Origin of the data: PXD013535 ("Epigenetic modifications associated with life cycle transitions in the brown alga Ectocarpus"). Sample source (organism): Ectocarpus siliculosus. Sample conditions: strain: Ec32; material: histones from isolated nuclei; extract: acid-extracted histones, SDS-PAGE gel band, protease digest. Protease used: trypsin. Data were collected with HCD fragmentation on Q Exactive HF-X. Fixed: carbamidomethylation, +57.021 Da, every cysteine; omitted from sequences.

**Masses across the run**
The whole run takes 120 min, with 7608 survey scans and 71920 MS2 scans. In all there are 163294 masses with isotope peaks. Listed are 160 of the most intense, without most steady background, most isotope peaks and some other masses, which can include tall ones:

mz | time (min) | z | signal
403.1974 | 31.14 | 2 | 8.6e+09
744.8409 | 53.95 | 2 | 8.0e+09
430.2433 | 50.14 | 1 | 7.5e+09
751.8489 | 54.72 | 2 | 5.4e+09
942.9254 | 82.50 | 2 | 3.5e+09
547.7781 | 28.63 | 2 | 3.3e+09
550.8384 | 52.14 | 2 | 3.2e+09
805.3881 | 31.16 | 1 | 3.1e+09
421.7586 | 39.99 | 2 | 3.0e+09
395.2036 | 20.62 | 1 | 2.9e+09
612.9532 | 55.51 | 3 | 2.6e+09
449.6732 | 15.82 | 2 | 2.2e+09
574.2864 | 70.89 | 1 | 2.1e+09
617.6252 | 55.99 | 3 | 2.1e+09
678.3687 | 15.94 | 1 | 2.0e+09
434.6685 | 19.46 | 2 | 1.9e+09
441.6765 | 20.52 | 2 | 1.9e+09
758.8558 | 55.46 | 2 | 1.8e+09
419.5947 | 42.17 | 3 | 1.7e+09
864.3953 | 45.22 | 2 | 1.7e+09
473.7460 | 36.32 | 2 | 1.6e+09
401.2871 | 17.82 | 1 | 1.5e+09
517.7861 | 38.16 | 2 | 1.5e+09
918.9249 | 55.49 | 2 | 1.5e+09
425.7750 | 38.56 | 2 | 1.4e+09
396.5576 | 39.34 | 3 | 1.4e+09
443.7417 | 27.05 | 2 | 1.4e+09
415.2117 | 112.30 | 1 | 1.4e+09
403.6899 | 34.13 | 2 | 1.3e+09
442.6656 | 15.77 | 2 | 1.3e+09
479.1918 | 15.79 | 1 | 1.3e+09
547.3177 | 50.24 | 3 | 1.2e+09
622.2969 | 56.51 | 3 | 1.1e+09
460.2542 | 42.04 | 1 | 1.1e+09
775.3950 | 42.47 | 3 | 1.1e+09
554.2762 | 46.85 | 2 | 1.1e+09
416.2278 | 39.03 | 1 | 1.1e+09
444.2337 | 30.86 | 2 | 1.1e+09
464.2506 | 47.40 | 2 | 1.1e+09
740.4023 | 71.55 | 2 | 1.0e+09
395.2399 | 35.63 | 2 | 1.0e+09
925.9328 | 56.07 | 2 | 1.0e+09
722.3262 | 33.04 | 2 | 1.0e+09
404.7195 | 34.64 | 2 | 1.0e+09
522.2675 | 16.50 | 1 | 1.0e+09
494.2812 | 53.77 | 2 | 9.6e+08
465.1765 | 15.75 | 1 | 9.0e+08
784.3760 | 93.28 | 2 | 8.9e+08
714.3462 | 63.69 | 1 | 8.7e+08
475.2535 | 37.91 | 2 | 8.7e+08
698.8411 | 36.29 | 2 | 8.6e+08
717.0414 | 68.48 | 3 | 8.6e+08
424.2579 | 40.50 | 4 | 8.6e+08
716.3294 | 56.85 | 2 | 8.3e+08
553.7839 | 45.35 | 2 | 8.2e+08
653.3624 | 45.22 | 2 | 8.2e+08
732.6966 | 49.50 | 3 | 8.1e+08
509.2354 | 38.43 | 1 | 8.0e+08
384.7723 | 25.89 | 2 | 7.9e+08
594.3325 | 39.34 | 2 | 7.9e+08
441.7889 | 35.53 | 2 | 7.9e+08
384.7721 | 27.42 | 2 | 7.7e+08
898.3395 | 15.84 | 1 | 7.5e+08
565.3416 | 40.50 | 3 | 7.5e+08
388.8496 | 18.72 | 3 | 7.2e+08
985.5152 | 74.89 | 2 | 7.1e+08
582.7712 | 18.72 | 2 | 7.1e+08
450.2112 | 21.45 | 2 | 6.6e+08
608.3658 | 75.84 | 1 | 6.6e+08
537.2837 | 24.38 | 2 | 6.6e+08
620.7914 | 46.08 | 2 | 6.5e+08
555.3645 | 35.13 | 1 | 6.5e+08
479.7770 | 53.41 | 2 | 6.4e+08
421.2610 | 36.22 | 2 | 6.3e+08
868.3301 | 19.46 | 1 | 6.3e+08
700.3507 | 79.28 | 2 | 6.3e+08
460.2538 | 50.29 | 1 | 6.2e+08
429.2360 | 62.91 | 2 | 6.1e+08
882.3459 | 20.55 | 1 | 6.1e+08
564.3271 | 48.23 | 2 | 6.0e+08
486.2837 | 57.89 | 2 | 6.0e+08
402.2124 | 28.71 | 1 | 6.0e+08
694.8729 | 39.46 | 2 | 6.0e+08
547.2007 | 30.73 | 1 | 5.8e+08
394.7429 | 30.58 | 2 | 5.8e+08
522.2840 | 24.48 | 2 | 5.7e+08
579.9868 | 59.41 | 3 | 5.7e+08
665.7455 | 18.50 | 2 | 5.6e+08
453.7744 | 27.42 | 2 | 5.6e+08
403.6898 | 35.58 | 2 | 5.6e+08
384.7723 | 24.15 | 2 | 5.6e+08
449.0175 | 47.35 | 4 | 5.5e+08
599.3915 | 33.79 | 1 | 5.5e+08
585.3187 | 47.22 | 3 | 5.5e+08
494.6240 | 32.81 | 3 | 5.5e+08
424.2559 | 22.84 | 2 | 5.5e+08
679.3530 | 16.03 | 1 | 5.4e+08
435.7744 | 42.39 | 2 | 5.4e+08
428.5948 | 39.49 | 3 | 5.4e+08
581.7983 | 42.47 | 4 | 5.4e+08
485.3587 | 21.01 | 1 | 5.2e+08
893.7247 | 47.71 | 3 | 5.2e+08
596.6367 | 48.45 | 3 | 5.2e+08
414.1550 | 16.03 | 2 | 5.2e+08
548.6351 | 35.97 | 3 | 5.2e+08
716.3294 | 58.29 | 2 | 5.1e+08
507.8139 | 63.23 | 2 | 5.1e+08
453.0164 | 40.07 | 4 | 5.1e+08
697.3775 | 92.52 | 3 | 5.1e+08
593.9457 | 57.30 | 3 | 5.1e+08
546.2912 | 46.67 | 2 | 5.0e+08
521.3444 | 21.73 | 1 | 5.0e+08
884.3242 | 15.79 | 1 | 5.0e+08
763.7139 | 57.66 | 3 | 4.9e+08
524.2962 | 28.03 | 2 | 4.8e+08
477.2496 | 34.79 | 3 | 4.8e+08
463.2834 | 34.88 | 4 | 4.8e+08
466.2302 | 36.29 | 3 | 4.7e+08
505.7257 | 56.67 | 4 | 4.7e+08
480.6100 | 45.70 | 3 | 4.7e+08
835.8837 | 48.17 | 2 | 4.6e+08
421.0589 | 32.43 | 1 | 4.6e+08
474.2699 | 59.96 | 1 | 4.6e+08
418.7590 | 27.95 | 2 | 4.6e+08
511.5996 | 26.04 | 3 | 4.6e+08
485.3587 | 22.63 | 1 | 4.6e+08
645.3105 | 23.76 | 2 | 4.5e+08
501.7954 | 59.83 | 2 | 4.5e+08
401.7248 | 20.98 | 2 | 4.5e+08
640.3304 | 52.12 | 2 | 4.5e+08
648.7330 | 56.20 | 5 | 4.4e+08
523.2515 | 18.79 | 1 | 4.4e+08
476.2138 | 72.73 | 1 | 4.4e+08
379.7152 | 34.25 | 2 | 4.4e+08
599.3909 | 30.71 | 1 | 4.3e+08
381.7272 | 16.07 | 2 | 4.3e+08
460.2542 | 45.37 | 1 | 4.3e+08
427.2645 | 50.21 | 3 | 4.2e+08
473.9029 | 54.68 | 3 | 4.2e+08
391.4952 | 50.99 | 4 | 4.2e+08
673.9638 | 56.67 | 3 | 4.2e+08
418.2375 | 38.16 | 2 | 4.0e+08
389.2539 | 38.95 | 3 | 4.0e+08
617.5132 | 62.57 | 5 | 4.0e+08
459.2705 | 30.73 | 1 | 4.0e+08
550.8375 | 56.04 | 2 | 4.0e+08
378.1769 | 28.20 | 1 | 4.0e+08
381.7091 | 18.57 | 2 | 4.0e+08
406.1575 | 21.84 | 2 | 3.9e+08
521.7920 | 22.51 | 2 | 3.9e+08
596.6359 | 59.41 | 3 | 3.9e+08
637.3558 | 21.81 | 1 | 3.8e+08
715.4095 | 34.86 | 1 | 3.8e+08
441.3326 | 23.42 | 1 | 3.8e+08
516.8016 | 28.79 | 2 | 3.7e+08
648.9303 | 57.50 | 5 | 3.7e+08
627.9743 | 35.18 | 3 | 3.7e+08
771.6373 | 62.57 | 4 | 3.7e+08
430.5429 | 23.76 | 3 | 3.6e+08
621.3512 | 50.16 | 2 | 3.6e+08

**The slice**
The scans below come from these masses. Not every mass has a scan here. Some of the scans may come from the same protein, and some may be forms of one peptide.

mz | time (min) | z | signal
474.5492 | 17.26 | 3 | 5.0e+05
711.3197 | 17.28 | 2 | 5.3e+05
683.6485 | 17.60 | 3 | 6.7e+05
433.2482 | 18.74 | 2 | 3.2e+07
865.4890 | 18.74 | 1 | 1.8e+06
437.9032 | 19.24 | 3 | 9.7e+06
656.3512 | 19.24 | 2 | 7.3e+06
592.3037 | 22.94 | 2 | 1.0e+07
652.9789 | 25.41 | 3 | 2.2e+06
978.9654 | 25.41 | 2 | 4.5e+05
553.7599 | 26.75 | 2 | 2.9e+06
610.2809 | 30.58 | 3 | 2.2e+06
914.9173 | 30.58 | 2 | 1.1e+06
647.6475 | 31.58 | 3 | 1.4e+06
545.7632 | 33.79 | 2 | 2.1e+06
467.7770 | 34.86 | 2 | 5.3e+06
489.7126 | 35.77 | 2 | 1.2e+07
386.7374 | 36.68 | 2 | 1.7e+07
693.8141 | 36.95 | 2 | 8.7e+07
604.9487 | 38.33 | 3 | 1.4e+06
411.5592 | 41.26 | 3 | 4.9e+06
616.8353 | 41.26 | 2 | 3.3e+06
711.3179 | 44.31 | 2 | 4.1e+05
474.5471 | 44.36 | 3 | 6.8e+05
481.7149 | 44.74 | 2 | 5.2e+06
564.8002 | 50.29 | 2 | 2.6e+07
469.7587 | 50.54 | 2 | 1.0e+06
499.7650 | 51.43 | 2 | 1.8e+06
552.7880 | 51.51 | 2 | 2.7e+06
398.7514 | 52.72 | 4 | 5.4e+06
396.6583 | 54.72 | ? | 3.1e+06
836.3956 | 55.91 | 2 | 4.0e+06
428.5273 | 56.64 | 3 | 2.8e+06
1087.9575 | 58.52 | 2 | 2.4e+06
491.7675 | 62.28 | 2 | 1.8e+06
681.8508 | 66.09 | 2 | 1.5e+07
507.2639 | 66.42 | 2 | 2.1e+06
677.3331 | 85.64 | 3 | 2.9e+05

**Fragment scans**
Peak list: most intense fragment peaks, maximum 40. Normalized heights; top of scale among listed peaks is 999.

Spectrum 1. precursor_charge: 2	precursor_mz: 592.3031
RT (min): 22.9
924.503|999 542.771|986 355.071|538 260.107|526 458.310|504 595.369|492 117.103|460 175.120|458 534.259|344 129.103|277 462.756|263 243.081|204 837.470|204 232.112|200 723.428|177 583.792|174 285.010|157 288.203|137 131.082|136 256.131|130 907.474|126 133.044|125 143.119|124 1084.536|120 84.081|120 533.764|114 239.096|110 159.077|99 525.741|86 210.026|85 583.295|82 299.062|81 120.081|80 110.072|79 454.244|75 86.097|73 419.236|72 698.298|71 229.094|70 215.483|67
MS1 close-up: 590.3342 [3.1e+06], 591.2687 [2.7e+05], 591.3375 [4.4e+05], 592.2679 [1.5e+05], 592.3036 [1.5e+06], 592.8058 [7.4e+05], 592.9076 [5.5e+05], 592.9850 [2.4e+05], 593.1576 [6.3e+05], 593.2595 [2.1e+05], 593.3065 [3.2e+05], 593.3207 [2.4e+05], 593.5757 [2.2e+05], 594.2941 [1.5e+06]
Top candidate: VCSNQHGLIR - 0.99
Peak identities: [(86.097, "immonium L/I"), (110.072, "immonium H"), (133.044, "immonium C(cam)"), (175.120, "y1"), (232.112, "a2"), (260.107, "b2"), (288.203, "y2"), (419.236, "y7 2+"), (454.244, "y8-NH3 2+"), (458.310, "y4"), (462.756, "y8 2+"), (533.764, "y9-H2O 2+"), (534.259, "y9-NH3 2+"), (542.771, "y9 2+"), (583.295, "precursor-H2O 2+"), (583.792, "precursor-NH3 2+"), (595.369, "y5"), (723.428, "y6"), (837.470, "y7"), (907.474, "y8-NH3"), (924.503, "y8"), (1084.536, "y9")]

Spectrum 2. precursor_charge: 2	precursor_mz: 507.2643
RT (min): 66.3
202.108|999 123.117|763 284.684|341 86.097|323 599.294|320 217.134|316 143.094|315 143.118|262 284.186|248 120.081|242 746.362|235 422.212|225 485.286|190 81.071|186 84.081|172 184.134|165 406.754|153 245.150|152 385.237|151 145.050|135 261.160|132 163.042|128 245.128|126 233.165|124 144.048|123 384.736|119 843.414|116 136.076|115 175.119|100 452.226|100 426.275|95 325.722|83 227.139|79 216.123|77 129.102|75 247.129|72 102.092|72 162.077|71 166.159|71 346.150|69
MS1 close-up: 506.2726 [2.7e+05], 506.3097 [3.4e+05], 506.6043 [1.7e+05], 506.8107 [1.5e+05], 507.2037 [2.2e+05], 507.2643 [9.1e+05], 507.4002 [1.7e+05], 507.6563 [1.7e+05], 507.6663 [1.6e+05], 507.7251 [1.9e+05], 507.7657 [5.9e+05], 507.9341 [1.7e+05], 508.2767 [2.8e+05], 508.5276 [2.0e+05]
Top candidate: GLPFFYNR - 0.99
Peak identities: [(86.097, "immonium L/I"), (120.081, "immonium F"), (136.076, "immonium Y"), (143.118, "a2"), (175.119, "y1"), (422.212, "y6 2+"), (452.226, "y3"), (599.294, "y4"), (746.362, "y5"), (843.414, "y6")]

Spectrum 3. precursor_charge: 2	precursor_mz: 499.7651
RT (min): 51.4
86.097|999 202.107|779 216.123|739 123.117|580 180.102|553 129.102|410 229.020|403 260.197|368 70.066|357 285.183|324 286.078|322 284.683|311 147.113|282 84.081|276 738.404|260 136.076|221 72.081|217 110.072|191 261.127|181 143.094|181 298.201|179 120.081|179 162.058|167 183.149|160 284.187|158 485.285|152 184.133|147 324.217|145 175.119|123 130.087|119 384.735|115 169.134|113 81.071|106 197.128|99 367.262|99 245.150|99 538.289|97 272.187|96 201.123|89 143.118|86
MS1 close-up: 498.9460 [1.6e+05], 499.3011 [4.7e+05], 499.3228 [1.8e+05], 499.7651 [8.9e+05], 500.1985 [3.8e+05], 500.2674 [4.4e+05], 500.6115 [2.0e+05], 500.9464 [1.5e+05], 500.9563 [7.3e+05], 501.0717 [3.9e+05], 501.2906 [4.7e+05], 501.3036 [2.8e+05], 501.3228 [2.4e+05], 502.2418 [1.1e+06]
Top candidate: LM[+15.9949]SIYDLK - 0.99
Peak identities: [(84.081, "immonium K-NH3"), (86.097, "immonium L/I"), (129.102, "y1-H2O"), (130.087, "y1-NH3"), (136.076, "immonium Y"), (147.113, "y1"), (197.128, "b2-CH4SO"), (260.197, "y2"), (261.127, "b2"), (538.289, "y4"), (738.404, "y6")]

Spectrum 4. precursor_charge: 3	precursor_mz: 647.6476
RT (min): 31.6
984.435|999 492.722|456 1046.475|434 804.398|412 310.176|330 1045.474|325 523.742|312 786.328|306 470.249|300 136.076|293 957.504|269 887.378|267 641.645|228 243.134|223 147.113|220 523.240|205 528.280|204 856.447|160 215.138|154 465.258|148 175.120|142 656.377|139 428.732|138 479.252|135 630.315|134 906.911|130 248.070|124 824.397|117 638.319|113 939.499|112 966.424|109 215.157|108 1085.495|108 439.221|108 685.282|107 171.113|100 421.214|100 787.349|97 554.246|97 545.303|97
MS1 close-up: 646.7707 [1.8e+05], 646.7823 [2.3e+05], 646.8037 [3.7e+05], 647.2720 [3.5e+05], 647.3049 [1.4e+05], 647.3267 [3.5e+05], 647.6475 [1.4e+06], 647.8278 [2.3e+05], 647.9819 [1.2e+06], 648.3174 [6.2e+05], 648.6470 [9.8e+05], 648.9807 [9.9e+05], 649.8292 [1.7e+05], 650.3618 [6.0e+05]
Top candidate: KGLGGDKEATPTTMDEYK - 0.99
Peak identities: [(136.076, "immonium Y"), (147.113, "y1"), (171.113, "int GL"), (310.176, "y2"), (421.214, "y3-H2O"), (428.732, "b9 2+"), (439.221, "y3"), (470.249, "b10-H2O 2+"), (479.252, "b10 2+"), (492.722, "y8 2+"), (528.280, "b6"), (554.246, "y4"), (641.645, "precursor-H2O 3+"), (656.377, "b7"), (685.282, "y5"), (786.328, "y6"), (856.447, "b9"), (887.378, "y7"), (906.911, "y17 2+"), (939.499, "b10-H2O"), (957.504, "b10"), (966.424, "y8-H2O"), (984.435, "y8"), (1085.495, "y9")]

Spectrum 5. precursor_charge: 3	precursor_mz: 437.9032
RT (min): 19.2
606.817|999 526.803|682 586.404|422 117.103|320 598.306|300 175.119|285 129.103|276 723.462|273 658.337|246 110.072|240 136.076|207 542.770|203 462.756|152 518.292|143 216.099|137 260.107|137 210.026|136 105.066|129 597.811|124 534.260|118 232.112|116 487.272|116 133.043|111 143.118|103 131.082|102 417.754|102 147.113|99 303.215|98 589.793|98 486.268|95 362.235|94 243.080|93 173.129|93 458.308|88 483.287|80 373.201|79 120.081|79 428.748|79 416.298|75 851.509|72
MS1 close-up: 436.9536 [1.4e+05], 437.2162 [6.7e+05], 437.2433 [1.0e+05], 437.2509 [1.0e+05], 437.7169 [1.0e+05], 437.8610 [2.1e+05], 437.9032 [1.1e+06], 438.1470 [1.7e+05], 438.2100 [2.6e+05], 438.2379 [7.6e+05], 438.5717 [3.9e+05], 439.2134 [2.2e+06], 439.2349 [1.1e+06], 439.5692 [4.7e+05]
Relative to scan 1, the neutral mass is about 128.10 Da heavier. Shared peaks include that scan's b2. Moved by the same mass, divided by the ion's charge: that scan's y1 to 303.215 (y2 here), y2 to 416.298 (y3 here), y4 to 586.404 (y5 here), y5 to 723.462 (y6 here), y7 2+ to 483.287 (y8 2+ here).
Top candidate: VCSNQHGLIRK - 0.99
Peak identities: [(110.072, "immonium H"), (129.103, "y1-H2O"), (133.043, "immonium C(cam)"), (147.113, "y1"), (232.112, "a2"), (260.107, "b2"), (303.215, "y2"), (362.235, "y6 2+"), (416.298, "y3"), (417.754, "y7-NH3 2+"), (483.287, "y8 2+"), (518.292, "y9-NH3 2+"), (526.803, "y9 2+"), (586.404, "y5"), (597.811, "y10-H2O 2+"), (598.306, "y10-NH3 2+"), (606.817, "y10 2+"), (723.462, "y6")]

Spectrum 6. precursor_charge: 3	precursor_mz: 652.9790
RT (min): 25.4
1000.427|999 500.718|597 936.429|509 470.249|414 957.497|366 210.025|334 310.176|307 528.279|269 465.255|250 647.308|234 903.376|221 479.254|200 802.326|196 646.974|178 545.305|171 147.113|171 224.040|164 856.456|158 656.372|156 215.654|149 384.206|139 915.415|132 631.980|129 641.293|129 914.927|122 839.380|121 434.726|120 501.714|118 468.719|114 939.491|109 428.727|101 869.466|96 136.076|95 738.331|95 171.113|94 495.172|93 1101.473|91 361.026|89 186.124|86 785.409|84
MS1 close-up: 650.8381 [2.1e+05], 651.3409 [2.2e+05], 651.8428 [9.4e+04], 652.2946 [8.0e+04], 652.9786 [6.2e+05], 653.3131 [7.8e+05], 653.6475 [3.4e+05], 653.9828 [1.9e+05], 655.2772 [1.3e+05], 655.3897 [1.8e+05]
Against scan 4, this peptide measures about 15.99 Da heavier. The peaks in common include that scan's b6, b7, b9, b9 2+, b10, b10 2+, y1 and y2. Shifted by that mass, divided by the ion's charge: scan 4's y6 to 802.326, y7 to 903.376, y8 to 1000.427, y8 2+ to 500.718, y9 to 1101.473.
Top candidate: KGLGGDKEATPTTM[+15.9949]DEYK - 0.99
Peak identities: [(136.076, "immonium Y"), (147.113, "y1"), (171.113, "int GL"), (186.124, "b2"), (310.176, "y2"), (384.206, "b8-H2O 2+"), (428.727, "b9 2+"), (468.719, "y8-CH4SO 2+"), (470.249, "b10-H2O 2+"), (479.254, "b10 2+"), (500.718, "y8 2+"), (528.279, "b6"), (646.974, "precursor-H2O 3+"), (647.308, "precursor-NH3 3+"), (656.372, "b7"), (738.331, "y6-CH4SO"), (785.409, "b8"), (802.326, "y6"), (839.380, "y7-CH4SO"), (856.456, "b9"), (903.376, "y7"), (914.927, "y17 2+"), (936.429, "y8-CH4SO"), (939.491, "b10-H2O"), (957.497, "b10"), (1000.427, "y8"), (1101.473, "y9")]

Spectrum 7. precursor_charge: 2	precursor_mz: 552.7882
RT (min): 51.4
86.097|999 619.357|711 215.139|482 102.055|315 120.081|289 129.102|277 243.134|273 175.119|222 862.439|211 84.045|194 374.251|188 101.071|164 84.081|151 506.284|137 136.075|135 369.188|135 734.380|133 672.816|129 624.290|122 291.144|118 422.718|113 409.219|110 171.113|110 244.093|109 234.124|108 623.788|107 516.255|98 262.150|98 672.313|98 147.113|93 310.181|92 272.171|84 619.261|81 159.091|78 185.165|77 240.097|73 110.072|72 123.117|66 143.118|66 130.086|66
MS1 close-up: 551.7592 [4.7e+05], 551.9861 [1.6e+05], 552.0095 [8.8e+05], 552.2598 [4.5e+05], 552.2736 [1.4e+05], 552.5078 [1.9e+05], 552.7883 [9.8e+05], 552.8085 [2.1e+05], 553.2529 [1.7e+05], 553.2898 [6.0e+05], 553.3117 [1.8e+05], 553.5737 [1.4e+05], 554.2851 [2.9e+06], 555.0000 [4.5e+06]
Top candidate: LEQDPLFSR - 0.99
Peak identities: [(84.045, "immonium E-H2O"), (86.097, "immonium L/I"), (101.071, "immonium Q"), (102.055, "immonium E"), (120.081, "immonium F"), (175.119, "y1"), (215.139, "a2"), (243.134, "b2"), (244.093, "int QD"), (262.150, "y2"), (310.181, "y5 2+"), (409.219, "y3"), (422.718, "y7-H2O 2+"), (619.357, "y5"), (734.380, "y6"), (862.439, "y7")]

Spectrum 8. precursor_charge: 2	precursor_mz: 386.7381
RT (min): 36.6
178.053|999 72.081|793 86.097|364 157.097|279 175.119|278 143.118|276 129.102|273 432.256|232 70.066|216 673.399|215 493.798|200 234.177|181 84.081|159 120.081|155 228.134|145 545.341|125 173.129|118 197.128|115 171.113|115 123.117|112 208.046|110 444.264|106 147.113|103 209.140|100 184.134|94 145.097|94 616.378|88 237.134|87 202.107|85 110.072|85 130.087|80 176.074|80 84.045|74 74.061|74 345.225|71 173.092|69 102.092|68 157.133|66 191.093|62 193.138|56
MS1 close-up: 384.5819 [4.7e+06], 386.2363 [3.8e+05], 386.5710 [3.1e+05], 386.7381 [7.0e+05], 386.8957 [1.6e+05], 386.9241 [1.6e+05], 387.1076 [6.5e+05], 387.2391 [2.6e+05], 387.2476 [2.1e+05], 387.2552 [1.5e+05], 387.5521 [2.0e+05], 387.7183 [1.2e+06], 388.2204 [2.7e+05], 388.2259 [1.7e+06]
Top candidate: VGALSGLR - 0.65; else VGALEKR - 0.20; else GVAIERK - 0.10
More than one peptide fits the precursor and some of the fragments.
Peak identities (top candidate): [(72.081, "immonium V"), (86.097, "immonium L/I"), (129.102, "a2"), (143.118, "int GL-CO"), (157.097, "b2"), (171.113, "int GL"), (175.119, "y1"), (228.134, "b3"), (345.225, "y3"), (432.256, "y4"), (545.341, "y5"), (616.378, "y6"), (673.399, "y7")]

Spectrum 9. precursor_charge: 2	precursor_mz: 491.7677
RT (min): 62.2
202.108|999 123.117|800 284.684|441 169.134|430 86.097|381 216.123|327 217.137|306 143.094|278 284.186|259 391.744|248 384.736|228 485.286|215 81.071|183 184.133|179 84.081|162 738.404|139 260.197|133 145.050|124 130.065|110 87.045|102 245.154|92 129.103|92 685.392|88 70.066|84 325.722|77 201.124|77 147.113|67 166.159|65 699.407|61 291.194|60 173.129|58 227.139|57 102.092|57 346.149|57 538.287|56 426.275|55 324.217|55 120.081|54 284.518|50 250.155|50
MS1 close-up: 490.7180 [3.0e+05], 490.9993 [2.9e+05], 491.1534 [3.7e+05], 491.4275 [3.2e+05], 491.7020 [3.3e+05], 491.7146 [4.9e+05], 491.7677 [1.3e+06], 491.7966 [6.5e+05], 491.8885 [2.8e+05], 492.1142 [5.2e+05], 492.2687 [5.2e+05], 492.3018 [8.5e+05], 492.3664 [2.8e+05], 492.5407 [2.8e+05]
Compared with scan 3, the neutral mass is about 15.99 Da lighter. Recurring here: scan 3's y1, y2, y4 and y6.
Top candidate: LMSIYDLK - 0.90
Peak identities: [(84.081, "immonium K-NH3"), (86.097, "immonium L/I"), (129.103, "y1-H2O"), (147.113, "y1"), (217.137, "a2"), (260.197, "y2"), (538.287, "y4"), (738.404, "y6")]

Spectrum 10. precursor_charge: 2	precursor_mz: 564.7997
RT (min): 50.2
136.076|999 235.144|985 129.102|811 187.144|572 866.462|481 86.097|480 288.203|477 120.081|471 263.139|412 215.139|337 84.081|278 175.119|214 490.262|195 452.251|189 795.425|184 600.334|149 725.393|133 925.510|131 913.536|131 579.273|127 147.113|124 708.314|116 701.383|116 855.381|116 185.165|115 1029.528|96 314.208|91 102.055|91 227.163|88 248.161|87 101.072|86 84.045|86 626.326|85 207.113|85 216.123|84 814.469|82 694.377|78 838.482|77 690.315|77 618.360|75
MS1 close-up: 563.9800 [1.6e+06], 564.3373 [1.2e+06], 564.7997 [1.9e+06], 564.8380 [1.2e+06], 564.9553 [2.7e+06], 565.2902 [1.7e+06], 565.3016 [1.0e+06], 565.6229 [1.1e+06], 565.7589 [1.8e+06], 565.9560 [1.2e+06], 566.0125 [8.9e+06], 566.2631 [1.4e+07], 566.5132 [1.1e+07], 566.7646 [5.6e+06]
Top candidate: VYATEIGFTK - 0.99
Peak identities: [(84.045, "immonium E-H2O"), (84.081, "immonium K-NH3"), (86.097, "immonium L/I"), (102.055, "immonium E"), (120.081, "immonium F"), (129.102, "y1-H2O"), (136.076, "immonium Y"), (147.113, "y1"), (235.144, "a2"), (248.161, "y2"), (263.139, "b2"), (452.251, "y4"), (694.377, "y6"), (795.425, "y7"), (866.462, "y8"), (1029.528, "y9")]
Apparently also in the isolation window: VRDPGTVLFESTSER (3+), giving y1 175.119, y5 579.273, b6 626.326, y6 708.314, b7 725.393, b8 838.482, y7 855.381

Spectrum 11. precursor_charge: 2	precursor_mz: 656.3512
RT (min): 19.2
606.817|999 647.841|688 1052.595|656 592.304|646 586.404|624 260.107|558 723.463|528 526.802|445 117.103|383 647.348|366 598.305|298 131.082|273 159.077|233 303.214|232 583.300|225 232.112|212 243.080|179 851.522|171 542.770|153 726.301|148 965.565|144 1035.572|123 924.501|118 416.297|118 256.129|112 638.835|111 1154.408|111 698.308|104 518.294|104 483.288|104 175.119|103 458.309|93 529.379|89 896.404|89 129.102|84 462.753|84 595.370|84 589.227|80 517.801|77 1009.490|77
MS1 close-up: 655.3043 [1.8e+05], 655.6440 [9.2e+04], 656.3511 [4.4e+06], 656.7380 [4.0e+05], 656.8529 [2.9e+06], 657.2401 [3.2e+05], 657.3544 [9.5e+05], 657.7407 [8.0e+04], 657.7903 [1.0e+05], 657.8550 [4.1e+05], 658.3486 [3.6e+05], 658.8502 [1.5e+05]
Same neutral mass as scan 5, in a different charge state and at about the same time. The peaks in common include scan 5's b2, y2, y3, y5, y6, y8 2+, y9 2+ and y10 2+.
Top candidate: VCSNQHGLIRK - 0.99
Peak identities: [(129.102, "y1-H2O"), (232.112, "a2"), (260.107, "b2"), (303.214, "y2"), (416.297, "y3"), (483.288, "y8 2+"), (517.801, "y9-H2O 2+"), (518.294, "y9-NH3 2+"), (526.802, "y9 2+"), (529.379, "y4"), (583.300, "b10 2+"), (586.404, "y5"), (598.305, "y10-NH3 2+"), (606.817, "y10 2+"), (647.348, "precursor-H2O 2+"), (647.841, "precursor-NH3 2+"), (698.308, "a6"), (723.463, "y6"), (726.301, "b6"), (851.522, "y7"), (896.404, "b8"), (965.565, "y8"), (1009.490, "b9"), (1035.572, "y9-NH3"), (1052.595, "y9")]

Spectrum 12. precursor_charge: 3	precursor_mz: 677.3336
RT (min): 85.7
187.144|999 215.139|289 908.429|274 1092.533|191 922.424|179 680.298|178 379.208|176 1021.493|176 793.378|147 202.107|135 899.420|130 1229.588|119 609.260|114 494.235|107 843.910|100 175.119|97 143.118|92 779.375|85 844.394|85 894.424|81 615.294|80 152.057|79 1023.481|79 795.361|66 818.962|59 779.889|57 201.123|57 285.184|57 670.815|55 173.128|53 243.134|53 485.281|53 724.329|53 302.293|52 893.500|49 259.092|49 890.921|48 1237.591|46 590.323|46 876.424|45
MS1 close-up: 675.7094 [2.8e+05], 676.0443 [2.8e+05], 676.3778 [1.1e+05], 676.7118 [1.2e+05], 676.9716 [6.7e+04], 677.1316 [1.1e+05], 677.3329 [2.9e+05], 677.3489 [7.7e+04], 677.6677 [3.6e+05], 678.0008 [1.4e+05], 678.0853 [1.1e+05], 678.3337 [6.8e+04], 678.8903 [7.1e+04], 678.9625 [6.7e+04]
Top candidate: TLEESLQHAVELADDFGR - 0.99
Peak identities: [(173.128, "int SL-CO"), (175.119, "y1"), (187.144, "a2"), (201.123, "int SL"), (215.139, "b2"), (243.134, "int LE"), (259.092, "int EE"), (379.208, "y3"), (494.235, "y4"), (609.260, "y5"), (615.294, "y11 2+"), (670.815, "y12-NH3 2+"), (680.298, "y6"), (779.375, "y14 2+"), (793.378, "y7"), (843.910, "y15 2+"), (890.921, "b16-H2O 2+"), (899.420, "y16-H2O 2+"), (908.429, "y16 2+"), (922.424, "y8"), (1021.493, "y9"), (1092.533, "y10"), (1229.588, "y11"), (1237.591, "b11")]

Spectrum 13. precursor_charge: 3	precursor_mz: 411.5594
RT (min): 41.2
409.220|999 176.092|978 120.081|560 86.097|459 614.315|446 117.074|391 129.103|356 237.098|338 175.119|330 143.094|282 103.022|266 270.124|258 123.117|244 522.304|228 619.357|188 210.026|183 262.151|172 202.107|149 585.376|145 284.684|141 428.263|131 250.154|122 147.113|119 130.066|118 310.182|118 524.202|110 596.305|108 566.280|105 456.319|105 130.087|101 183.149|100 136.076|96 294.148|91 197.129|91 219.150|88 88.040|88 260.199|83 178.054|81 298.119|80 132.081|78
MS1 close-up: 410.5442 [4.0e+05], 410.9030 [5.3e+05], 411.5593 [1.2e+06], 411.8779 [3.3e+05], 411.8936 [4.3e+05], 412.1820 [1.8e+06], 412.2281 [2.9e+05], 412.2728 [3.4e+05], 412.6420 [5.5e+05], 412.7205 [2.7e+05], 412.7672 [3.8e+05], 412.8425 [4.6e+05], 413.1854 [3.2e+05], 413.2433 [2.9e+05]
Compared with scan 7, this peptide measures about 128.09 Da heavier. Recurring here: scan 7's y1, y2, y3, y5 and y5 2+.
Top candidate: KLEQDPLFSR - 0.99
Peak identities: [(86.097, "immonium L/I"), (88.040, "immonium D"), (120.081, "immonium F"), (175.119, "y1"), (262.151, "y2"), (310.182, "y5 2+"), (409.220, "y3"), (522.304, "y4"), (596.305, "b5-H2O"), (614.315, "b5"), (619.357, "y5")]

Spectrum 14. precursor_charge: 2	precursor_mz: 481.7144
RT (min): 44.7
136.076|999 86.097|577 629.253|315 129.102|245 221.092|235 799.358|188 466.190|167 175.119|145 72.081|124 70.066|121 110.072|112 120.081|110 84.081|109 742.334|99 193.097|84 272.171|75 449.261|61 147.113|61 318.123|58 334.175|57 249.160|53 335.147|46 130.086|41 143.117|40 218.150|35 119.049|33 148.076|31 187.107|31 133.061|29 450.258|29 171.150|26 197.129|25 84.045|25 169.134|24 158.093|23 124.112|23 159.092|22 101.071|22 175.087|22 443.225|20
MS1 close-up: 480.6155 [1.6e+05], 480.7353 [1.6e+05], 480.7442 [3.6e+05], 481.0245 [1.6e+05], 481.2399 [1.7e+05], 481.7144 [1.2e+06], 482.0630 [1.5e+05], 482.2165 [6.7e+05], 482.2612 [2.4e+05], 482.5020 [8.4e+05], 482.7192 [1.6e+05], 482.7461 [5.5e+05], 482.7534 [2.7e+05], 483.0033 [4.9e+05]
Top candidate: YGLYMCR - 0.99
Peak identities: [(86.097, "immonium L/I"), (136.076, "immonium Y"), (158.093, "y1-NH3"), (175.119, "y1"), (193.097, "a2"), (221.092, "b2"), (318.123, "y2-NH3"), (334.175, "b3"), (335.147, "y2"), (466.190, "y3"), (629.253, "y4"), (742.334, "y5"), (799.358, "y6")]

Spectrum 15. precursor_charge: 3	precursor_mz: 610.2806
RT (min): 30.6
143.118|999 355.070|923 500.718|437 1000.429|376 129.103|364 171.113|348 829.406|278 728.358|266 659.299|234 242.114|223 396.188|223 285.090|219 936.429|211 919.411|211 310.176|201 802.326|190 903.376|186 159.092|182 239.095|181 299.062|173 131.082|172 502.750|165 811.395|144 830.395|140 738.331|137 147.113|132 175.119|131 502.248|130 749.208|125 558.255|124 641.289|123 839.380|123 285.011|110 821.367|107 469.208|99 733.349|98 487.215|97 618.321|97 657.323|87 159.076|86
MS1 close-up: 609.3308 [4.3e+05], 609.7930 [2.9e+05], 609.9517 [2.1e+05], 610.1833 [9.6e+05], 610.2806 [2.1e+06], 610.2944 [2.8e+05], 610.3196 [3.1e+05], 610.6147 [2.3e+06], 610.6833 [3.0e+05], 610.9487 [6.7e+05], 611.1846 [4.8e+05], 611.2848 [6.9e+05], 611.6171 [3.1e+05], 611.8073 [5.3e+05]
Compared with scan 6, this peptide measures about 128.10 Da lighter. Shared peaks include scan 6's y1, y2, y6, y7, y8 and y8 2+. Moved by the same mass: scan 6's b8 to 657.323 (b7 here), b9 to 728.358 (b8 here), b10 to 829.406 (b9 here).
Top candidate: GLGGDKEATPTTM[+15.9949]DEYK - 0.99
Peak identities: [(129.103, "y1-H2O"), (143.118, "a2"), (147.113, "y1"), (171.113, "b2"), (310.176, "y2"), (500.718, "y8 2+"), (657.323, "b7"), (728.358, "b8"), (738.331, "y6-CH4SO"), (802.326, "y6"), (811.395, "b9-H2O"), (829.406, "b9"), (839.380, "y7-CH4SO"), (903.376, "y7"), (936.429, "y8-CH4SO"), (1000.429, "y8")]

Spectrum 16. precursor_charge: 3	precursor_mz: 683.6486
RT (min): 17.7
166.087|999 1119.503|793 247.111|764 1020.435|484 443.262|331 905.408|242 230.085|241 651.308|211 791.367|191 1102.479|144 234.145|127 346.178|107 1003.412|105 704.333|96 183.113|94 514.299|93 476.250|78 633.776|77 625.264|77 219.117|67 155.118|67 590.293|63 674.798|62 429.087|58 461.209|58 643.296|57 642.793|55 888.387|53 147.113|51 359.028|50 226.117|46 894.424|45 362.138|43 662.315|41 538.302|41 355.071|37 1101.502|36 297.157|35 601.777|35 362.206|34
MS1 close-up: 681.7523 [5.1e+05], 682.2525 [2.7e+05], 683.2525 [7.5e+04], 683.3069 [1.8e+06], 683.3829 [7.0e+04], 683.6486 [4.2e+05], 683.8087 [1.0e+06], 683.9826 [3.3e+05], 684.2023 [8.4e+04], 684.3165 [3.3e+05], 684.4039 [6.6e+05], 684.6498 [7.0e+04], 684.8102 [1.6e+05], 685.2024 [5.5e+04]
Top candidate: SSSPPRM[+15.9949]TGEQQEDAREK - 0.60
Peak identities: [(147.113, "y1"), (642.793, "b12-H2O 2+"), (643.296, "b12-H2O 2+ M+1"), (662.315, "precursor-CH4SO 3+"), (894.424, "y15 2+")]
Apparently also in the isolation window: VM[+15.9949]VDNSNNNQSK (2+), giving y2 234.145, b2 247.111, b3 346.178, y3 362.206, b4 461.209, y4 476.250, y5 590.293, y6 704.333, y7 791.367, y8 905.408, y9 1020.435, y10 1119.503

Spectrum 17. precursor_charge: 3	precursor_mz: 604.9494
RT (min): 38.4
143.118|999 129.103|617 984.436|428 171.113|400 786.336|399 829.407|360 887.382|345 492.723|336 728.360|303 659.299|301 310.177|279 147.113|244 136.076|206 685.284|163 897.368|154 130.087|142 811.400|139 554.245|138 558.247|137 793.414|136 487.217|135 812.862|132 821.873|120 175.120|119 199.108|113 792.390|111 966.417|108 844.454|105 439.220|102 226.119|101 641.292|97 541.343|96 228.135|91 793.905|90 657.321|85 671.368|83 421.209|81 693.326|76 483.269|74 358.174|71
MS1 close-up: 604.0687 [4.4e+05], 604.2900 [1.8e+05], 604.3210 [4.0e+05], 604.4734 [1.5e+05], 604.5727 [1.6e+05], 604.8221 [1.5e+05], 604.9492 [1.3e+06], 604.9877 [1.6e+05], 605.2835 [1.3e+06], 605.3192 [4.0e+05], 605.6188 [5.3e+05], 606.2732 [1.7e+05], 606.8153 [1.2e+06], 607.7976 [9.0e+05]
Relative to scan 15, this peptide measures about 15.99 Da lighter. Recurring here: scan 15's b2, b7, b8, b9, y1 and y2. Shifted by that mass, divided by the ion's charge: scan 15's y6 to 786.336, y7 to 887.382, y8 to 984.436, y8 2+ to 492.723.
Top candidate: GLGGDKEATPTTMDEYK - 0.99
Peak identities: [(129.103, "y1-H2O"), (130.087, "y1-NH3"), (136.076, "immonium Y"), (143.118, "a2"), (147.113, "y1"), (171.113, "b2"), (199.108, "int TP"), (228.135, "b3"), (310.177, "y2"), (358.174, "int GGDK"), (421.209, "y3-H2O"), (439.220, "y3"), (492.723, "y8 2+"), (554.245, "y4"), (657.321, "b7"), (685.284, "y5"), (728.360, "b8"), (786.336, "y6"), (811.400, "b9-H2O"), (812.862, "y15-H2O 2+"), (821.873, "y15 2+"), (829.407, "b9"), (887.382, "y7"), (984.436, "y8")]

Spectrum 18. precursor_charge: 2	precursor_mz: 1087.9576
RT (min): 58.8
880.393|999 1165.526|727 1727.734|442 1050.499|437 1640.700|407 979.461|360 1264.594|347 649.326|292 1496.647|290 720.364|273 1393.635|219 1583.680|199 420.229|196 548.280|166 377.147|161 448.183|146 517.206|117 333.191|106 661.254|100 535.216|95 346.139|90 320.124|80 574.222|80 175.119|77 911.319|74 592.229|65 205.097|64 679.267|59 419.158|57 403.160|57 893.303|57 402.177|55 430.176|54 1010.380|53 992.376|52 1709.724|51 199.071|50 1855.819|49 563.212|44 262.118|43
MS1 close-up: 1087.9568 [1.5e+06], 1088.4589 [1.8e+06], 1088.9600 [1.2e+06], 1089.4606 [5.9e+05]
Top candidate: unassigned

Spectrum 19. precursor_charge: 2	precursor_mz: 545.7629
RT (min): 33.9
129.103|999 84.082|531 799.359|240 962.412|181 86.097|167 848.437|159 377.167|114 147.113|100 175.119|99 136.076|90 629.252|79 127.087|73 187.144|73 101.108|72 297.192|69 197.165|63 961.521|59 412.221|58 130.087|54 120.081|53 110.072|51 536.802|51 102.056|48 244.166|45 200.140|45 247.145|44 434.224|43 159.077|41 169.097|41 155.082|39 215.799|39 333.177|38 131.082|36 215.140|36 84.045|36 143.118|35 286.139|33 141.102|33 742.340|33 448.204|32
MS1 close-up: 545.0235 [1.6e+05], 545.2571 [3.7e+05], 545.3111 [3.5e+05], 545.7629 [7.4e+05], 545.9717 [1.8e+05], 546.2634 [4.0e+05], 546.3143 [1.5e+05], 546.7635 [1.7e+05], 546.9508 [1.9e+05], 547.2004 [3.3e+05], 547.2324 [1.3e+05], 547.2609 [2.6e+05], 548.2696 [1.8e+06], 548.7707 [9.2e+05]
Relative to scan 14, the neutral mass is about 128.10 Da heavier. The peaks in common include that scan's y1, y4, y5 and y6.
Top candidate: KYGLYMCR - 0.99
Peak identities: [(84.082, "immonium K-NH3"), (86.097, "immonium L/I"), (101.108, "a1"), (136.076, "immonium Y"), (175.119, "y1"), (629.252, "y4"), (742.340, "y5"), (799.359, "y6"), (962.412, "y7")]
Apparently also in the isolation window: KISDVLTGEK (2+), giving y1 147.113, y3 333.177, y4 434.224, y8 848.437, y9 961.521

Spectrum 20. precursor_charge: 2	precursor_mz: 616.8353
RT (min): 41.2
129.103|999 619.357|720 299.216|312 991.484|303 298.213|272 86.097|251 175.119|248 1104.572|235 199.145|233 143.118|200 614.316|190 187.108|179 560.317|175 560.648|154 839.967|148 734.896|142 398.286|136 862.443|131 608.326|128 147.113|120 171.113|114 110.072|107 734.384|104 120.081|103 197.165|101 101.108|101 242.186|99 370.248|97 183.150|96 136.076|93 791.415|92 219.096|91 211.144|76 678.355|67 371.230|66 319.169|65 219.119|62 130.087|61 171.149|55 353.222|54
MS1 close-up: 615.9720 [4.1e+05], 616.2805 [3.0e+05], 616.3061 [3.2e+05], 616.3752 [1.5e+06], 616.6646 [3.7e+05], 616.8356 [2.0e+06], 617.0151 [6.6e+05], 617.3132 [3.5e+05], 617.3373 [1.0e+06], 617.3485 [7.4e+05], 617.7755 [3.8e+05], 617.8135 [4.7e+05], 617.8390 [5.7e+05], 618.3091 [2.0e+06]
The same neutral mass as scan 13, in a different charge state and at about the same time. Shared peaks include scan 13's b5, y1 and y5.
Top candidate: KLEQDPLFSR - 0.99
Peak identities: [(86.097, "immonium L/I"), (101.108, "a1"), (120.081, "immonium F"), (175.119, "y1"), (242.186, "b2"), (353.222, "b3-H2O"), (371.230, "b3"), (608.326, "precursor-NH3 2+"), (614.316, "b5"), (619.357, "y5"), (734.384, "y6"), (862.443, "y7"), (991.484, "y8"), (1104.572, "y9")]

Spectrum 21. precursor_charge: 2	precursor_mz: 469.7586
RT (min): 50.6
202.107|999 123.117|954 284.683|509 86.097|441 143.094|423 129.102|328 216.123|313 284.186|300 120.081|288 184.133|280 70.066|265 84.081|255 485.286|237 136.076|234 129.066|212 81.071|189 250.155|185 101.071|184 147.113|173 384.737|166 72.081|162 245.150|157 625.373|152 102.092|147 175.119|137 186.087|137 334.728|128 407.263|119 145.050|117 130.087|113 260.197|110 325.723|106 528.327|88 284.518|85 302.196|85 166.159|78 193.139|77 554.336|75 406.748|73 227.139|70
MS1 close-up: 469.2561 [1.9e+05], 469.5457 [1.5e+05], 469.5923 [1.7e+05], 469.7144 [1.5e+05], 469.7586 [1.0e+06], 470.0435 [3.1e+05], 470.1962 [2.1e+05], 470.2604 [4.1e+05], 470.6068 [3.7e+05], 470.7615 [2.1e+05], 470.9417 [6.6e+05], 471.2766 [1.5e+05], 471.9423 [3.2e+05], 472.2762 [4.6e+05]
Top candidate: AGGQAFFLK - 0.99
Peak identities: [(84.081, "immonium K-NH3"), (86.097, "immonium L/I"), (101.071, "a2"), (120.081, "immonium F"), (129.066, "b2"), (129.102, "y1-H2O"), (130.087, "y1-NH3"), (147.113, "y1"), (186.087, "b3"), (260.197, "y2"), (407.263, "y3"), (554.336, "y4"), (625.373, "y5")]

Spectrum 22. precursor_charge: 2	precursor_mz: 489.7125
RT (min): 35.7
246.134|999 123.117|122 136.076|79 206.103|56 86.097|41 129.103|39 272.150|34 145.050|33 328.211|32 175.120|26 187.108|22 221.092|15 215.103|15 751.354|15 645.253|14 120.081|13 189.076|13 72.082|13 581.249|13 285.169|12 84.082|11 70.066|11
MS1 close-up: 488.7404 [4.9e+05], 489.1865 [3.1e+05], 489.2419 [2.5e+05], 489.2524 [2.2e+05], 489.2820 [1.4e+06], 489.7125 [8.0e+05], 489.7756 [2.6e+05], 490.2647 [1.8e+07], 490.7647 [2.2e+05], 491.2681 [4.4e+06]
Relative to scan 14, this peptide measures about 16.00 Da heavier. The peaks in common include that scan's b2 and y1. Moved by the same mass: that scan's y4 to 645.253.
Top candidate: YGLYM[+15.9949]CR - 0.90
Peak identities: [(86.097, "immonium L/I"), (136.076, "immonium Y"), (175.120, "y1"), (221.092, "b2"), (581.249, "y4-CH4SO"), (645.253, "y4"), (751.354, "y6-CH4SO")]

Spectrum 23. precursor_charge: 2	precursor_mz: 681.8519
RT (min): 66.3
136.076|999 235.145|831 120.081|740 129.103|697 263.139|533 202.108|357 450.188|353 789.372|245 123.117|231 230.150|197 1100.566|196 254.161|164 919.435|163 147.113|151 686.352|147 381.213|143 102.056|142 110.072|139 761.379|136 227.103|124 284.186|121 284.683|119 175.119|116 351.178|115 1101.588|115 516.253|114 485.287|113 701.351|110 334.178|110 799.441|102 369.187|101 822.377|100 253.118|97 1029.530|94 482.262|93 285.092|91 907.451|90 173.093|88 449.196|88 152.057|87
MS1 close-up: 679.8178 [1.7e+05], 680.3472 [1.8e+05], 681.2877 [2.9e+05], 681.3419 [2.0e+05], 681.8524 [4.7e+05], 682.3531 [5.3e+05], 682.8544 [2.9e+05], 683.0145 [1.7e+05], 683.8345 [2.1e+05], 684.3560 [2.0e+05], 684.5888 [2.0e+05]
Against scan 10, this peptide measures about 234.10 Da heavier. The peaks in common include that scan's b2. Shifted by that mass: scan 10's y1 to 381.213 (y3 here), y2 to 482.262 (y4 here), y4 to 686.352 (y6 here), y7 to 1029.530 (y9 here), y8 to 1100.566 (y10 here).
Top candidate: VYATEIGFTKFS - 0.99
Peak identities: [(102.056, "immonium E"), (120.081, "immonium F"), (136.076, "immonium Y"), (173.093, "int AT"), (230.150, "int TK"), (235.145, "a2"), (253.118, "y2"), (263.139, "b2"), (334.178, "b3"), (381.213, "y3"), (482.262, "y4"), (686.352, "y6"), (799.441, "y7"), (1029.530, "y9"), (1100.566, "y10")]

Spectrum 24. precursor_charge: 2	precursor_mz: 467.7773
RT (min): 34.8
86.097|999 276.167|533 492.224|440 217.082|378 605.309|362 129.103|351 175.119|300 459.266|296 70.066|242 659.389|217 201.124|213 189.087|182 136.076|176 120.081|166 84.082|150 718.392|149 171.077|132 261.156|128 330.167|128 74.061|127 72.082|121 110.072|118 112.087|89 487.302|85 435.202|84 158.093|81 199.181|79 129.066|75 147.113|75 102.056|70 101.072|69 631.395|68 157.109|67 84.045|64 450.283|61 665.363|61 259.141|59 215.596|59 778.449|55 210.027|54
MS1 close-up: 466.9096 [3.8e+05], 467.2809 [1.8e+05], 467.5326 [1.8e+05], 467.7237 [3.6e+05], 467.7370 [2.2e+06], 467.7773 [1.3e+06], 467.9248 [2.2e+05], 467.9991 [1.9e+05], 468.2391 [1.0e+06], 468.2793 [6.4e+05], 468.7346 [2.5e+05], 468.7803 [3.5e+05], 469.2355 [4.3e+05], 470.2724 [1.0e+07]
Top candidate: RLFLETR - 0.99
Peak identities: [(74.061, "immonium T"), (84.045, "immonium E-H2O"), (86.097, "immonium L/I"), (102.056, "immonium E"), (112.087, "immonium R-NH3"), (120.081, "immonium F"), (157.109, "y1-H2O"), (158.093, "y1-NH3"), (175.119, "y1"), (259.141, "y2-NH3"), (276.167, "y2"), (459.266, "precursor-NH3 2+"), (631.395, "a5"), (659.389, "b5"), (665.363, "y5"), (778.449, "y6")]

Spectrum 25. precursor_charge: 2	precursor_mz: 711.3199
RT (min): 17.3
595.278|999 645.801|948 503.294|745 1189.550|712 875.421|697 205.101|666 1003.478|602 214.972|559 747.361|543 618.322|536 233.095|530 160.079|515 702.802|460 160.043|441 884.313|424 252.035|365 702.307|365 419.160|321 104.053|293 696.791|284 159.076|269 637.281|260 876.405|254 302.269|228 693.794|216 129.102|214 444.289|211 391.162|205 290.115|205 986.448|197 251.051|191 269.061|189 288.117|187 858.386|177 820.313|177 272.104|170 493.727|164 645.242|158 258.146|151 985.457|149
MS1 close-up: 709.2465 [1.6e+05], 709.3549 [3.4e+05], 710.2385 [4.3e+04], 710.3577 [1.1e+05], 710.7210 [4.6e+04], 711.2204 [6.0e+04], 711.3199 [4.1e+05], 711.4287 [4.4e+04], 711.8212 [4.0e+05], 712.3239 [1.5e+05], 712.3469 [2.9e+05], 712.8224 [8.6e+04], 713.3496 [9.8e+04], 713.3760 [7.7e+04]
Top candidate: MTGEQQEDAREK - 0.99
Peak identities: [(104.053, "immonium M"), (129.102, "y1-H2O"), (159.076, "int TG"), (205.101, "a2"), (233.095, "b2"), (258.146, "y2-H2O"), (272.104, "b3-H2O"), (288.117, "int TGE"), (290.115, "b3"), (391.162, "a4"), (419.160, "b4"), (493.727, "y8-NH3 2+"), (503.294, "y4"), (595.278, "y10 2+"), (618.322, "y5"), (637.281, "y11-NH3 2+"), (645.801, "y11 2+"), (702.307, "precursor-H2O 2+"), (702.802, "precursor-NH3 2+"), (747.361, "y6"), (858.386, "y7-NH3"), (875.421, "y7"), (986.448, "y8-NH3"), (1003.478, "y8"), (1189.550, "y10")]

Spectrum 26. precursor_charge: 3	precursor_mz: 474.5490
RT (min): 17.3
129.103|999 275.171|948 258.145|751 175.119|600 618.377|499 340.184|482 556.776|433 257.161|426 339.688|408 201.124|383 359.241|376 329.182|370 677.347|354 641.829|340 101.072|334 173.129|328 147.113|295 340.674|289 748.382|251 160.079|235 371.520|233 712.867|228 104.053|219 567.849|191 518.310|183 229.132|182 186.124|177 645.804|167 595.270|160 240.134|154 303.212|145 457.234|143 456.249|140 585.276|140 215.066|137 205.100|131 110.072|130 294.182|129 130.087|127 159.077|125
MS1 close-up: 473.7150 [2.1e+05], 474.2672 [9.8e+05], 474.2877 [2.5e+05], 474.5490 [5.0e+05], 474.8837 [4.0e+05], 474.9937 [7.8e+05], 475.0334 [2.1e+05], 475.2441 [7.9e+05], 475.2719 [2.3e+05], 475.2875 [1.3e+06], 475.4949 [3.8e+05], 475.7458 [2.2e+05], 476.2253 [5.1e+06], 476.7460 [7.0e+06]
Top candidate: MTGEQQEDAREK - 0.90
Peak identities: [(101.072, "immonium Q"), (104.053, "immonium M"), (129.103, "y1-H2O"), (130.087, "y1-NH3"), (147.113, "y1"), (205.100, "a2"), (258.145, "y2-H2O"), (595.270, "y10 2+"), (645.804, "y11 2+")]

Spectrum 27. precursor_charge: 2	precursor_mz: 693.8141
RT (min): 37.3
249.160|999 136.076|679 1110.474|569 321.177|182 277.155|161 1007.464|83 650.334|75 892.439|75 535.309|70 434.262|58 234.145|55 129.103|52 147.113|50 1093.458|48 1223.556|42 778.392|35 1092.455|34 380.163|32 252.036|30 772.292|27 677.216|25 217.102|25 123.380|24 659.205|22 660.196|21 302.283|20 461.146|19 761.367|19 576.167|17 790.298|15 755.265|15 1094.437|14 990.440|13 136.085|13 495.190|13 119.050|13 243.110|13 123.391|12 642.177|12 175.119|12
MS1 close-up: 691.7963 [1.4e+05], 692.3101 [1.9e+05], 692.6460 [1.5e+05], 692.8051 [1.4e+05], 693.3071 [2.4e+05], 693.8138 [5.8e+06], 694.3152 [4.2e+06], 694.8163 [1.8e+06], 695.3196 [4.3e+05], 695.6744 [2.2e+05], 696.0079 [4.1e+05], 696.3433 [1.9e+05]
Top candidate: not identified

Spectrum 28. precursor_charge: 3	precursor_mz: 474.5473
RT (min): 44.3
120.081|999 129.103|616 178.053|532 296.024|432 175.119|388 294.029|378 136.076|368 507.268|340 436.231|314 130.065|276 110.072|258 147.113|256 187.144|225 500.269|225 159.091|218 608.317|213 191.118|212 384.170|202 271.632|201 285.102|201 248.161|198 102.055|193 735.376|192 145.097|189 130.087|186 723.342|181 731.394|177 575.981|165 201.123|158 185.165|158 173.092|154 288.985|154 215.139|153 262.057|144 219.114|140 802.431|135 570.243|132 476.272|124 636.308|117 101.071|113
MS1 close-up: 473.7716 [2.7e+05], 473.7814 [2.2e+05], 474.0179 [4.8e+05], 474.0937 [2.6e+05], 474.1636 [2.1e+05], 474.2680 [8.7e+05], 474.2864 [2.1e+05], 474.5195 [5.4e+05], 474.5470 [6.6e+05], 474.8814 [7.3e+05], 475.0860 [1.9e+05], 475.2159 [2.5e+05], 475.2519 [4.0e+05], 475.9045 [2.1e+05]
Top candidate: HM[+15.9949]VWEDTANFR - 0.99
Peak identities: [(102.055, "immonium E"), (110.072, "immonium H"), (120.081, "immonium F"), (159.091, "immonium W"), (175.119, "y1"), (285.102, "b2"), (384.170, "b3"), (436.231, "y3"), (507.268, "y4"), (608.317, "y5"), (723.342, "y6")]

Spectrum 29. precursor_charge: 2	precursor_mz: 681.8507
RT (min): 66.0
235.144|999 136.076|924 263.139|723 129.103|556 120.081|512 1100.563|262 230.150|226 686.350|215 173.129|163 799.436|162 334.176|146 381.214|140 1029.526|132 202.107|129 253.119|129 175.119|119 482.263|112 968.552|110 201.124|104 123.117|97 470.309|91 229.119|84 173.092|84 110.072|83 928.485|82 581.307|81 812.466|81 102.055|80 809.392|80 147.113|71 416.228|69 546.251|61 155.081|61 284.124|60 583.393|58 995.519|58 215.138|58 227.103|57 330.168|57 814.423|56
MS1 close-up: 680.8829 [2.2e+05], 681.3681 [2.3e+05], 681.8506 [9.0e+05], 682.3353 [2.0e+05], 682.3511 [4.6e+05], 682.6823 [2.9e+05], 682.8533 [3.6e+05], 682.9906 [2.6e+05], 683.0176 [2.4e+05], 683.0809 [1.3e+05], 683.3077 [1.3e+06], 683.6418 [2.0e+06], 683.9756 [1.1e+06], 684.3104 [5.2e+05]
Same precursor as scan 23 and at about the same time. The peaks in common include scan 23's b3, y2, y3, y4, y6, y7, y9 and y10.
Top candidate: VYATEIGFTKFS - 0.99
Peak identities: [(102.055, "immonium E"), (120.081, "immonium F"), (136.076, "immonium Y"), (155.081, "int AT-H2O"), (173.092, "int AT"), (230.150, "int TK"), (235.144, "a2"), (253.119, "y2"), (263.139, "b2"), (334.176, "b3"), (381.214, "y3"), (482.263, "y4"), (546.251, "b5-H2O"), (686.350, "y6"), (799.436, "y7"), (928.485, "y8"), (1029.526, "y9"), (1100.563, "y10")]

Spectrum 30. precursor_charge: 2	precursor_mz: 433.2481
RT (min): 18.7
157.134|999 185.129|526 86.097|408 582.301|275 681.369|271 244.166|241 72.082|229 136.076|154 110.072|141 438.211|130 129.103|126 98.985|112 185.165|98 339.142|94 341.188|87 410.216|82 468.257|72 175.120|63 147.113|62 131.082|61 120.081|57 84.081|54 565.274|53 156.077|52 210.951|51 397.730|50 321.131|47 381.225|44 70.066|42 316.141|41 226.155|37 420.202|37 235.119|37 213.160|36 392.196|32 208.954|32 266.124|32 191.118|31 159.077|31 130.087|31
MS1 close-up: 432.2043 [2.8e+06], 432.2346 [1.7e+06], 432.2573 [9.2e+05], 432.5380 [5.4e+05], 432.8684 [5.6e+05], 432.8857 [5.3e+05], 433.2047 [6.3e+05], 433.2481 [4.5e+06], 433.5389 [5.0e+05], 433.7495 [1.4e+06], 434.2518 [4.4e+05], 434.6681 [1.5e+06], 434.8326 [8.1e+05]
Top candidate: ALVNSHPK - 0.99
Peak identities: [(70.066, "immonium P"), (72.082, "immonium V"), (84.081, "immonium K-NH3"), (86.097, "immonium L/I"), (110.072, "immonium H"), (129.103, "y1-H2O"), (130.087, "y1-NH3"), (147.113, "y1"), (157.134, "a2"), (185.129, "b2"), (185.165, "int LV-CO"), (213.160, "int LV"), (226.155, "y2-H2O"), (235.119, "int HP"), (244.166, "y2"), (321.131, "int NSH-H2O"), (339.142, "int NSH"), (341.188, "y6 2+"), (381.225, "y3"), (397.730, "y7 2+"), (438.211, "int VNSH"), (468.257, "y4"), (565.274, "y5-NH3"), (582.301, "y5"), (681.369, "y6")]

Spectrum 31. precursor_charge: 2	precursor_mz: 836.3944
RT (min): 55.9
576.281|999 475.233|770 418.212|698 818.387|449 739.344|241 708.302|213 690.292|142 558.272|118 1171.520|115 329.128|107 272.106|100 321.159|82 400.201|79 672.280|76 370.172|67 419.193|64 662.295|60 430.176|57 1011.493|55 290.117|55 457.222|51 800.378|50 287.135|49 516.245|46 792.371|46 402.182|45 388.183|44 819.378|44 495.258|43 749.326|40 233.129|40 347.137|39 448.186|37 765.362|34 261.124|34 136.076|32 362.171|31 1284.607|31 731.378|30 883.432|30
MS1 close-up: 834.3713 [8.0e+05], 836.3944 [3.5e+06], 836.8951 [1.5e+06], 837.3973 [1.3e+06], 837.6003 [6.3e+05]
Top candidate: TGQTICGATTWSNFK - 0.90
Peak identities: [(287.135, "b3"), (370.172, "b4-H2O"), (388.183, "b4"), (495.258, "y4"), (765.362, "y6-NH3"), (883.432, "y7"), (1011.493, "y9"), (1171.520, "y10"), (1284.607, "y11")]

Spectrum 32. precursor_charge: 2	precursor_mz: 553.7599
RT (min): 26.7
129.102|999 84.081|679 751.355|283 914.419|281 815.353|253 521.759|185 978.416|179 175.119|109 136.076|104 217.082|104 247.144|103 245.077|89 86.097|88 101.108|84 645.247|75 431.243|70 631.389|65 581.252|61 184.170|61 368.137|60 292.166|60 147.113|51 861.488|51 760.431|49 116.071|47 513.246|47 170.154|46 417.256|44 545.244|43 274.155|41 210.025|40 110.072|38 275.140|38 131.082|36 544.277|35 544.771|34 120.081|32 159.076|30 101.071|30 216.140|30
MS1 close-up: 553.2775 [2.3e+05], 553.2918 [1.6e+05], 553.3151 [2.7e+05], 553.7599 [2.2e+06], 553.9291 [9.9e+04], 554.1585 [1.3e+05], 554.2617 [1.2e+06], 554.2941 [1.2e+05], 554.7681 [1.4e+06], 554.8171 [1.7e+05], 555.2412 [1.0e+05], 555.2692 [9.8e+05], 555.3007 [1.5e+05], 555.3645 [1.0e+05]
Against scan 19, this peptide measures about 15.99 Da heavier. Shared peaks include scan 19's y1. Shifted by that mass: scan 19's y4 to 645.247, y6 to 815.353, y7 to 978.416.
Top candidate: KYGLYM[+15.9949]CR - 0.99
Peak identities: [(84.081, "immonium K-NH3"), (86.097, "immonium L/I"), (101.108, "a1"), (136.076, "immonium Y"), (175.119, "y1"), (274.155, "b2-H2O"), (275.140, "b2-NH3"), (292.166, "b2"), (521.759, "precursor-CH4SO 2+"), (545.244, "precursor-NH3 2+"), (581.252, "y4-CH4SO"), (645.247, "y4"), (751.355, "y6-CH4SO"), (815.353, "y6"), (914.419, "y7-CH4SO"), (978.416, "y7")]

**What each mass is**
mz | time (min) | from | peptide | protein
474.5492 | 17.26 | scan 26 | MTGEQQEDAREK | Thioredoxin domain-containing protein (D7G910)
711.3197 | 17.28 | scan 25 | MTGEQQEDAREK | Thioredoxin domain-containing protein (D7G910)
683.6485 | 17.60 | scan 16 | SSSPPRM[+15.9949]TGEQQEDAREK (uncertain) | Thioredoxin domain-containing protein (D7G910), if the peptide is right
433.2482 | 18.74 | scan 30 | ALVNSHPK | Similar to ribosomal protein S29 (D7FJK2)
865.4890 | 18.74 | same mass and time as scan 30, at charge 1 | ALVNSHPK | Similar to ribosomal protein S29 (D7FJK2)
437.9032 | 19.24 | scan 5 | VCSNQHGLIRK | Similar to ribosomal protein S29 (D7FJK2)
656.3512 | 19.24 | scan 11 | VCSNQHGLIRK | Similar to ribosomal protein S29 (D7FJK2)
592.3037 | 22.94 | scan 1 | VCSNQHGLIR | Similar to ribosomal protein S29 (D7FJK2)
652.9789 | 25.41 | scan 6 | KGLGGDKEATPTTM[+15.9949]DEYK | Thioredoxin domain-containing protein (D7G910)
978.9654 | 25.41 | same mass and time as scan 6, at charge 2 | KGLGGDKEATPTTM[+15.9949]DEYK | Thioredoxin domain-containing protein (D7G910)
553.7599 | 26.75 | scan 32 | KYGLYM[+15.9949]CR | Similar to ribosomal protein S29 (D7FJK2)
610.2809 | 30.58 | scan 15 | GLGGDKEATPTTM[+15.9949]DEYK | Thioredoxin domain-containing protein (D7G910)
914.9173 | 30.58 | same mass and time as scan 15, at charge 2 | GLGGDKEATPTTM[+15.9949]DEYK | Thioredoxin domain-containing protein (D7G910)
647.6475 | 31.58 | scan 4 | KGLGGDKEATPTTMDEYK | Thioredoxin domain-containing protein (D7G910)
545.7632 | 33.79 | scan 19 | KYGLYMCR | Similar to ribosomal protein S29 (D7FJK2)
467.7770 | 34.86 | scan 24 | RLFLETR | Thioredoxin domain-containing protein (D7G910)
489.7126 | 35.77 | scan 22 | YGLYM[+15.9949]CR | Similar to ribosomal protein S29 (D7FJK2)
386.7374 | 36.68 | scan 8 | VGALSGLR (uncertain) | Thioredoxin domain-containing protein (D7G910), if the peptide is right
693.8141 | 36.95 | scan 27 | unknown | -
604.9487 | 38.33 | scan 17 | GLGGDKEATPTTMDEYK | Thioredoxin domain-containing protein (D7G910)
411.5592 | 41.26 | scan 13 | KLEQDPLFSR | Thioredoxin domain-containing protein (D7G910)
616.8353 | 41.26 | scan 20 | KLEQDPLFSR | Thioredoxin domain-containing protein (D7G910)
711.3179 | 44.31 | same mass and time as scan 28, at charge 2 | HM[+15.9949]VWEDTANFR | Thioredoxin domain-containing protein (D7G910)
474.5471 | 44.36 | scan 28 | HM[+15.9949]VWEDTANFR | Thioredoxin domain-containing protein (D7G910)
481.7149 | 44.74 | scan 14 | YGLYMCR | Similar to ribosomal protein S29 (D7FJK2)
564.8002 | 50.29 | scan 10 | VYATEIGFTK | Similar to ribosomal protein S29 (D7FJK2)
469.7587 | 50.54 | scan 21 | AGGQAFFLK | SH3 domain-containing protein (D8LEH1)
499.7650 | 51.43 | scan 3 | LM[+15.9949]SIYDLK | Thioredoxin domain-containing protein (D7G910)
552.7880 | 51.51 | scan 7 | LEQDPLFSR | Thioredoxin domain-containing protein (D7G910)
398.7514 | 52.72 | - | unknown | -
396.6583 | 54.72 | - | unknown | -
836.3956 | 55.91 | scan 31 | TGQTICGATTWSNFK | Thioredoxin domain-containing protein (D7G910)
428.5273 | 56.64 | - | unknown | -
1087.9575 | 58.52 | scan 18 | unknown | -
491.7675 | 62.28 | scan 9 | LMSIYDLK | Thioredoxin domain-containing protein (D7G910)
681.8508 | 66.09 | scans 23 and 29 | VYATEIGFTKFS | Similar to ribosomal protein S29 (D7FJK2)
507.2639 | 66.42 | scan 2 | GLPFFYNR | Thioredoxin domain-containing protein (D7G910)
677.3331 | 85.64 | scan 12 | TLEESLQHAVELADDFGR | SH3 domain-containing protein (D8LEH1)

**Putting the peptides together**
- Scans 1, 5, 10, 11, 14, 19, 22, 23, 29, 30 and 32: 7 peptides of Similar to ribosomal protein S29 (Esi_0134_0071, D7FJK2). These scans cover residues 47-54, 65-82 and 87-98 of its 98 residues.
- Scans 2, 3, 4, 6, 7, 9, 13, 15, 17, 20, 24, 25, 26, 28 and 31: 10 peptides of Thioredoxin domain-containing protein (Esi_0094_0038, D7G910). These scans cover residues 70-76, 82-100, 105-112, 114-128, 144-165 and 168-185 of its 185 residues. Scans 8 and 16 may belong here too.
- Scans 12 and 21: 2 peptides of SH3 domain-containing protein (Esi_0131_0026, D8LEH1). These scans cover residues 71-88 and 106-114 of its 520 residues.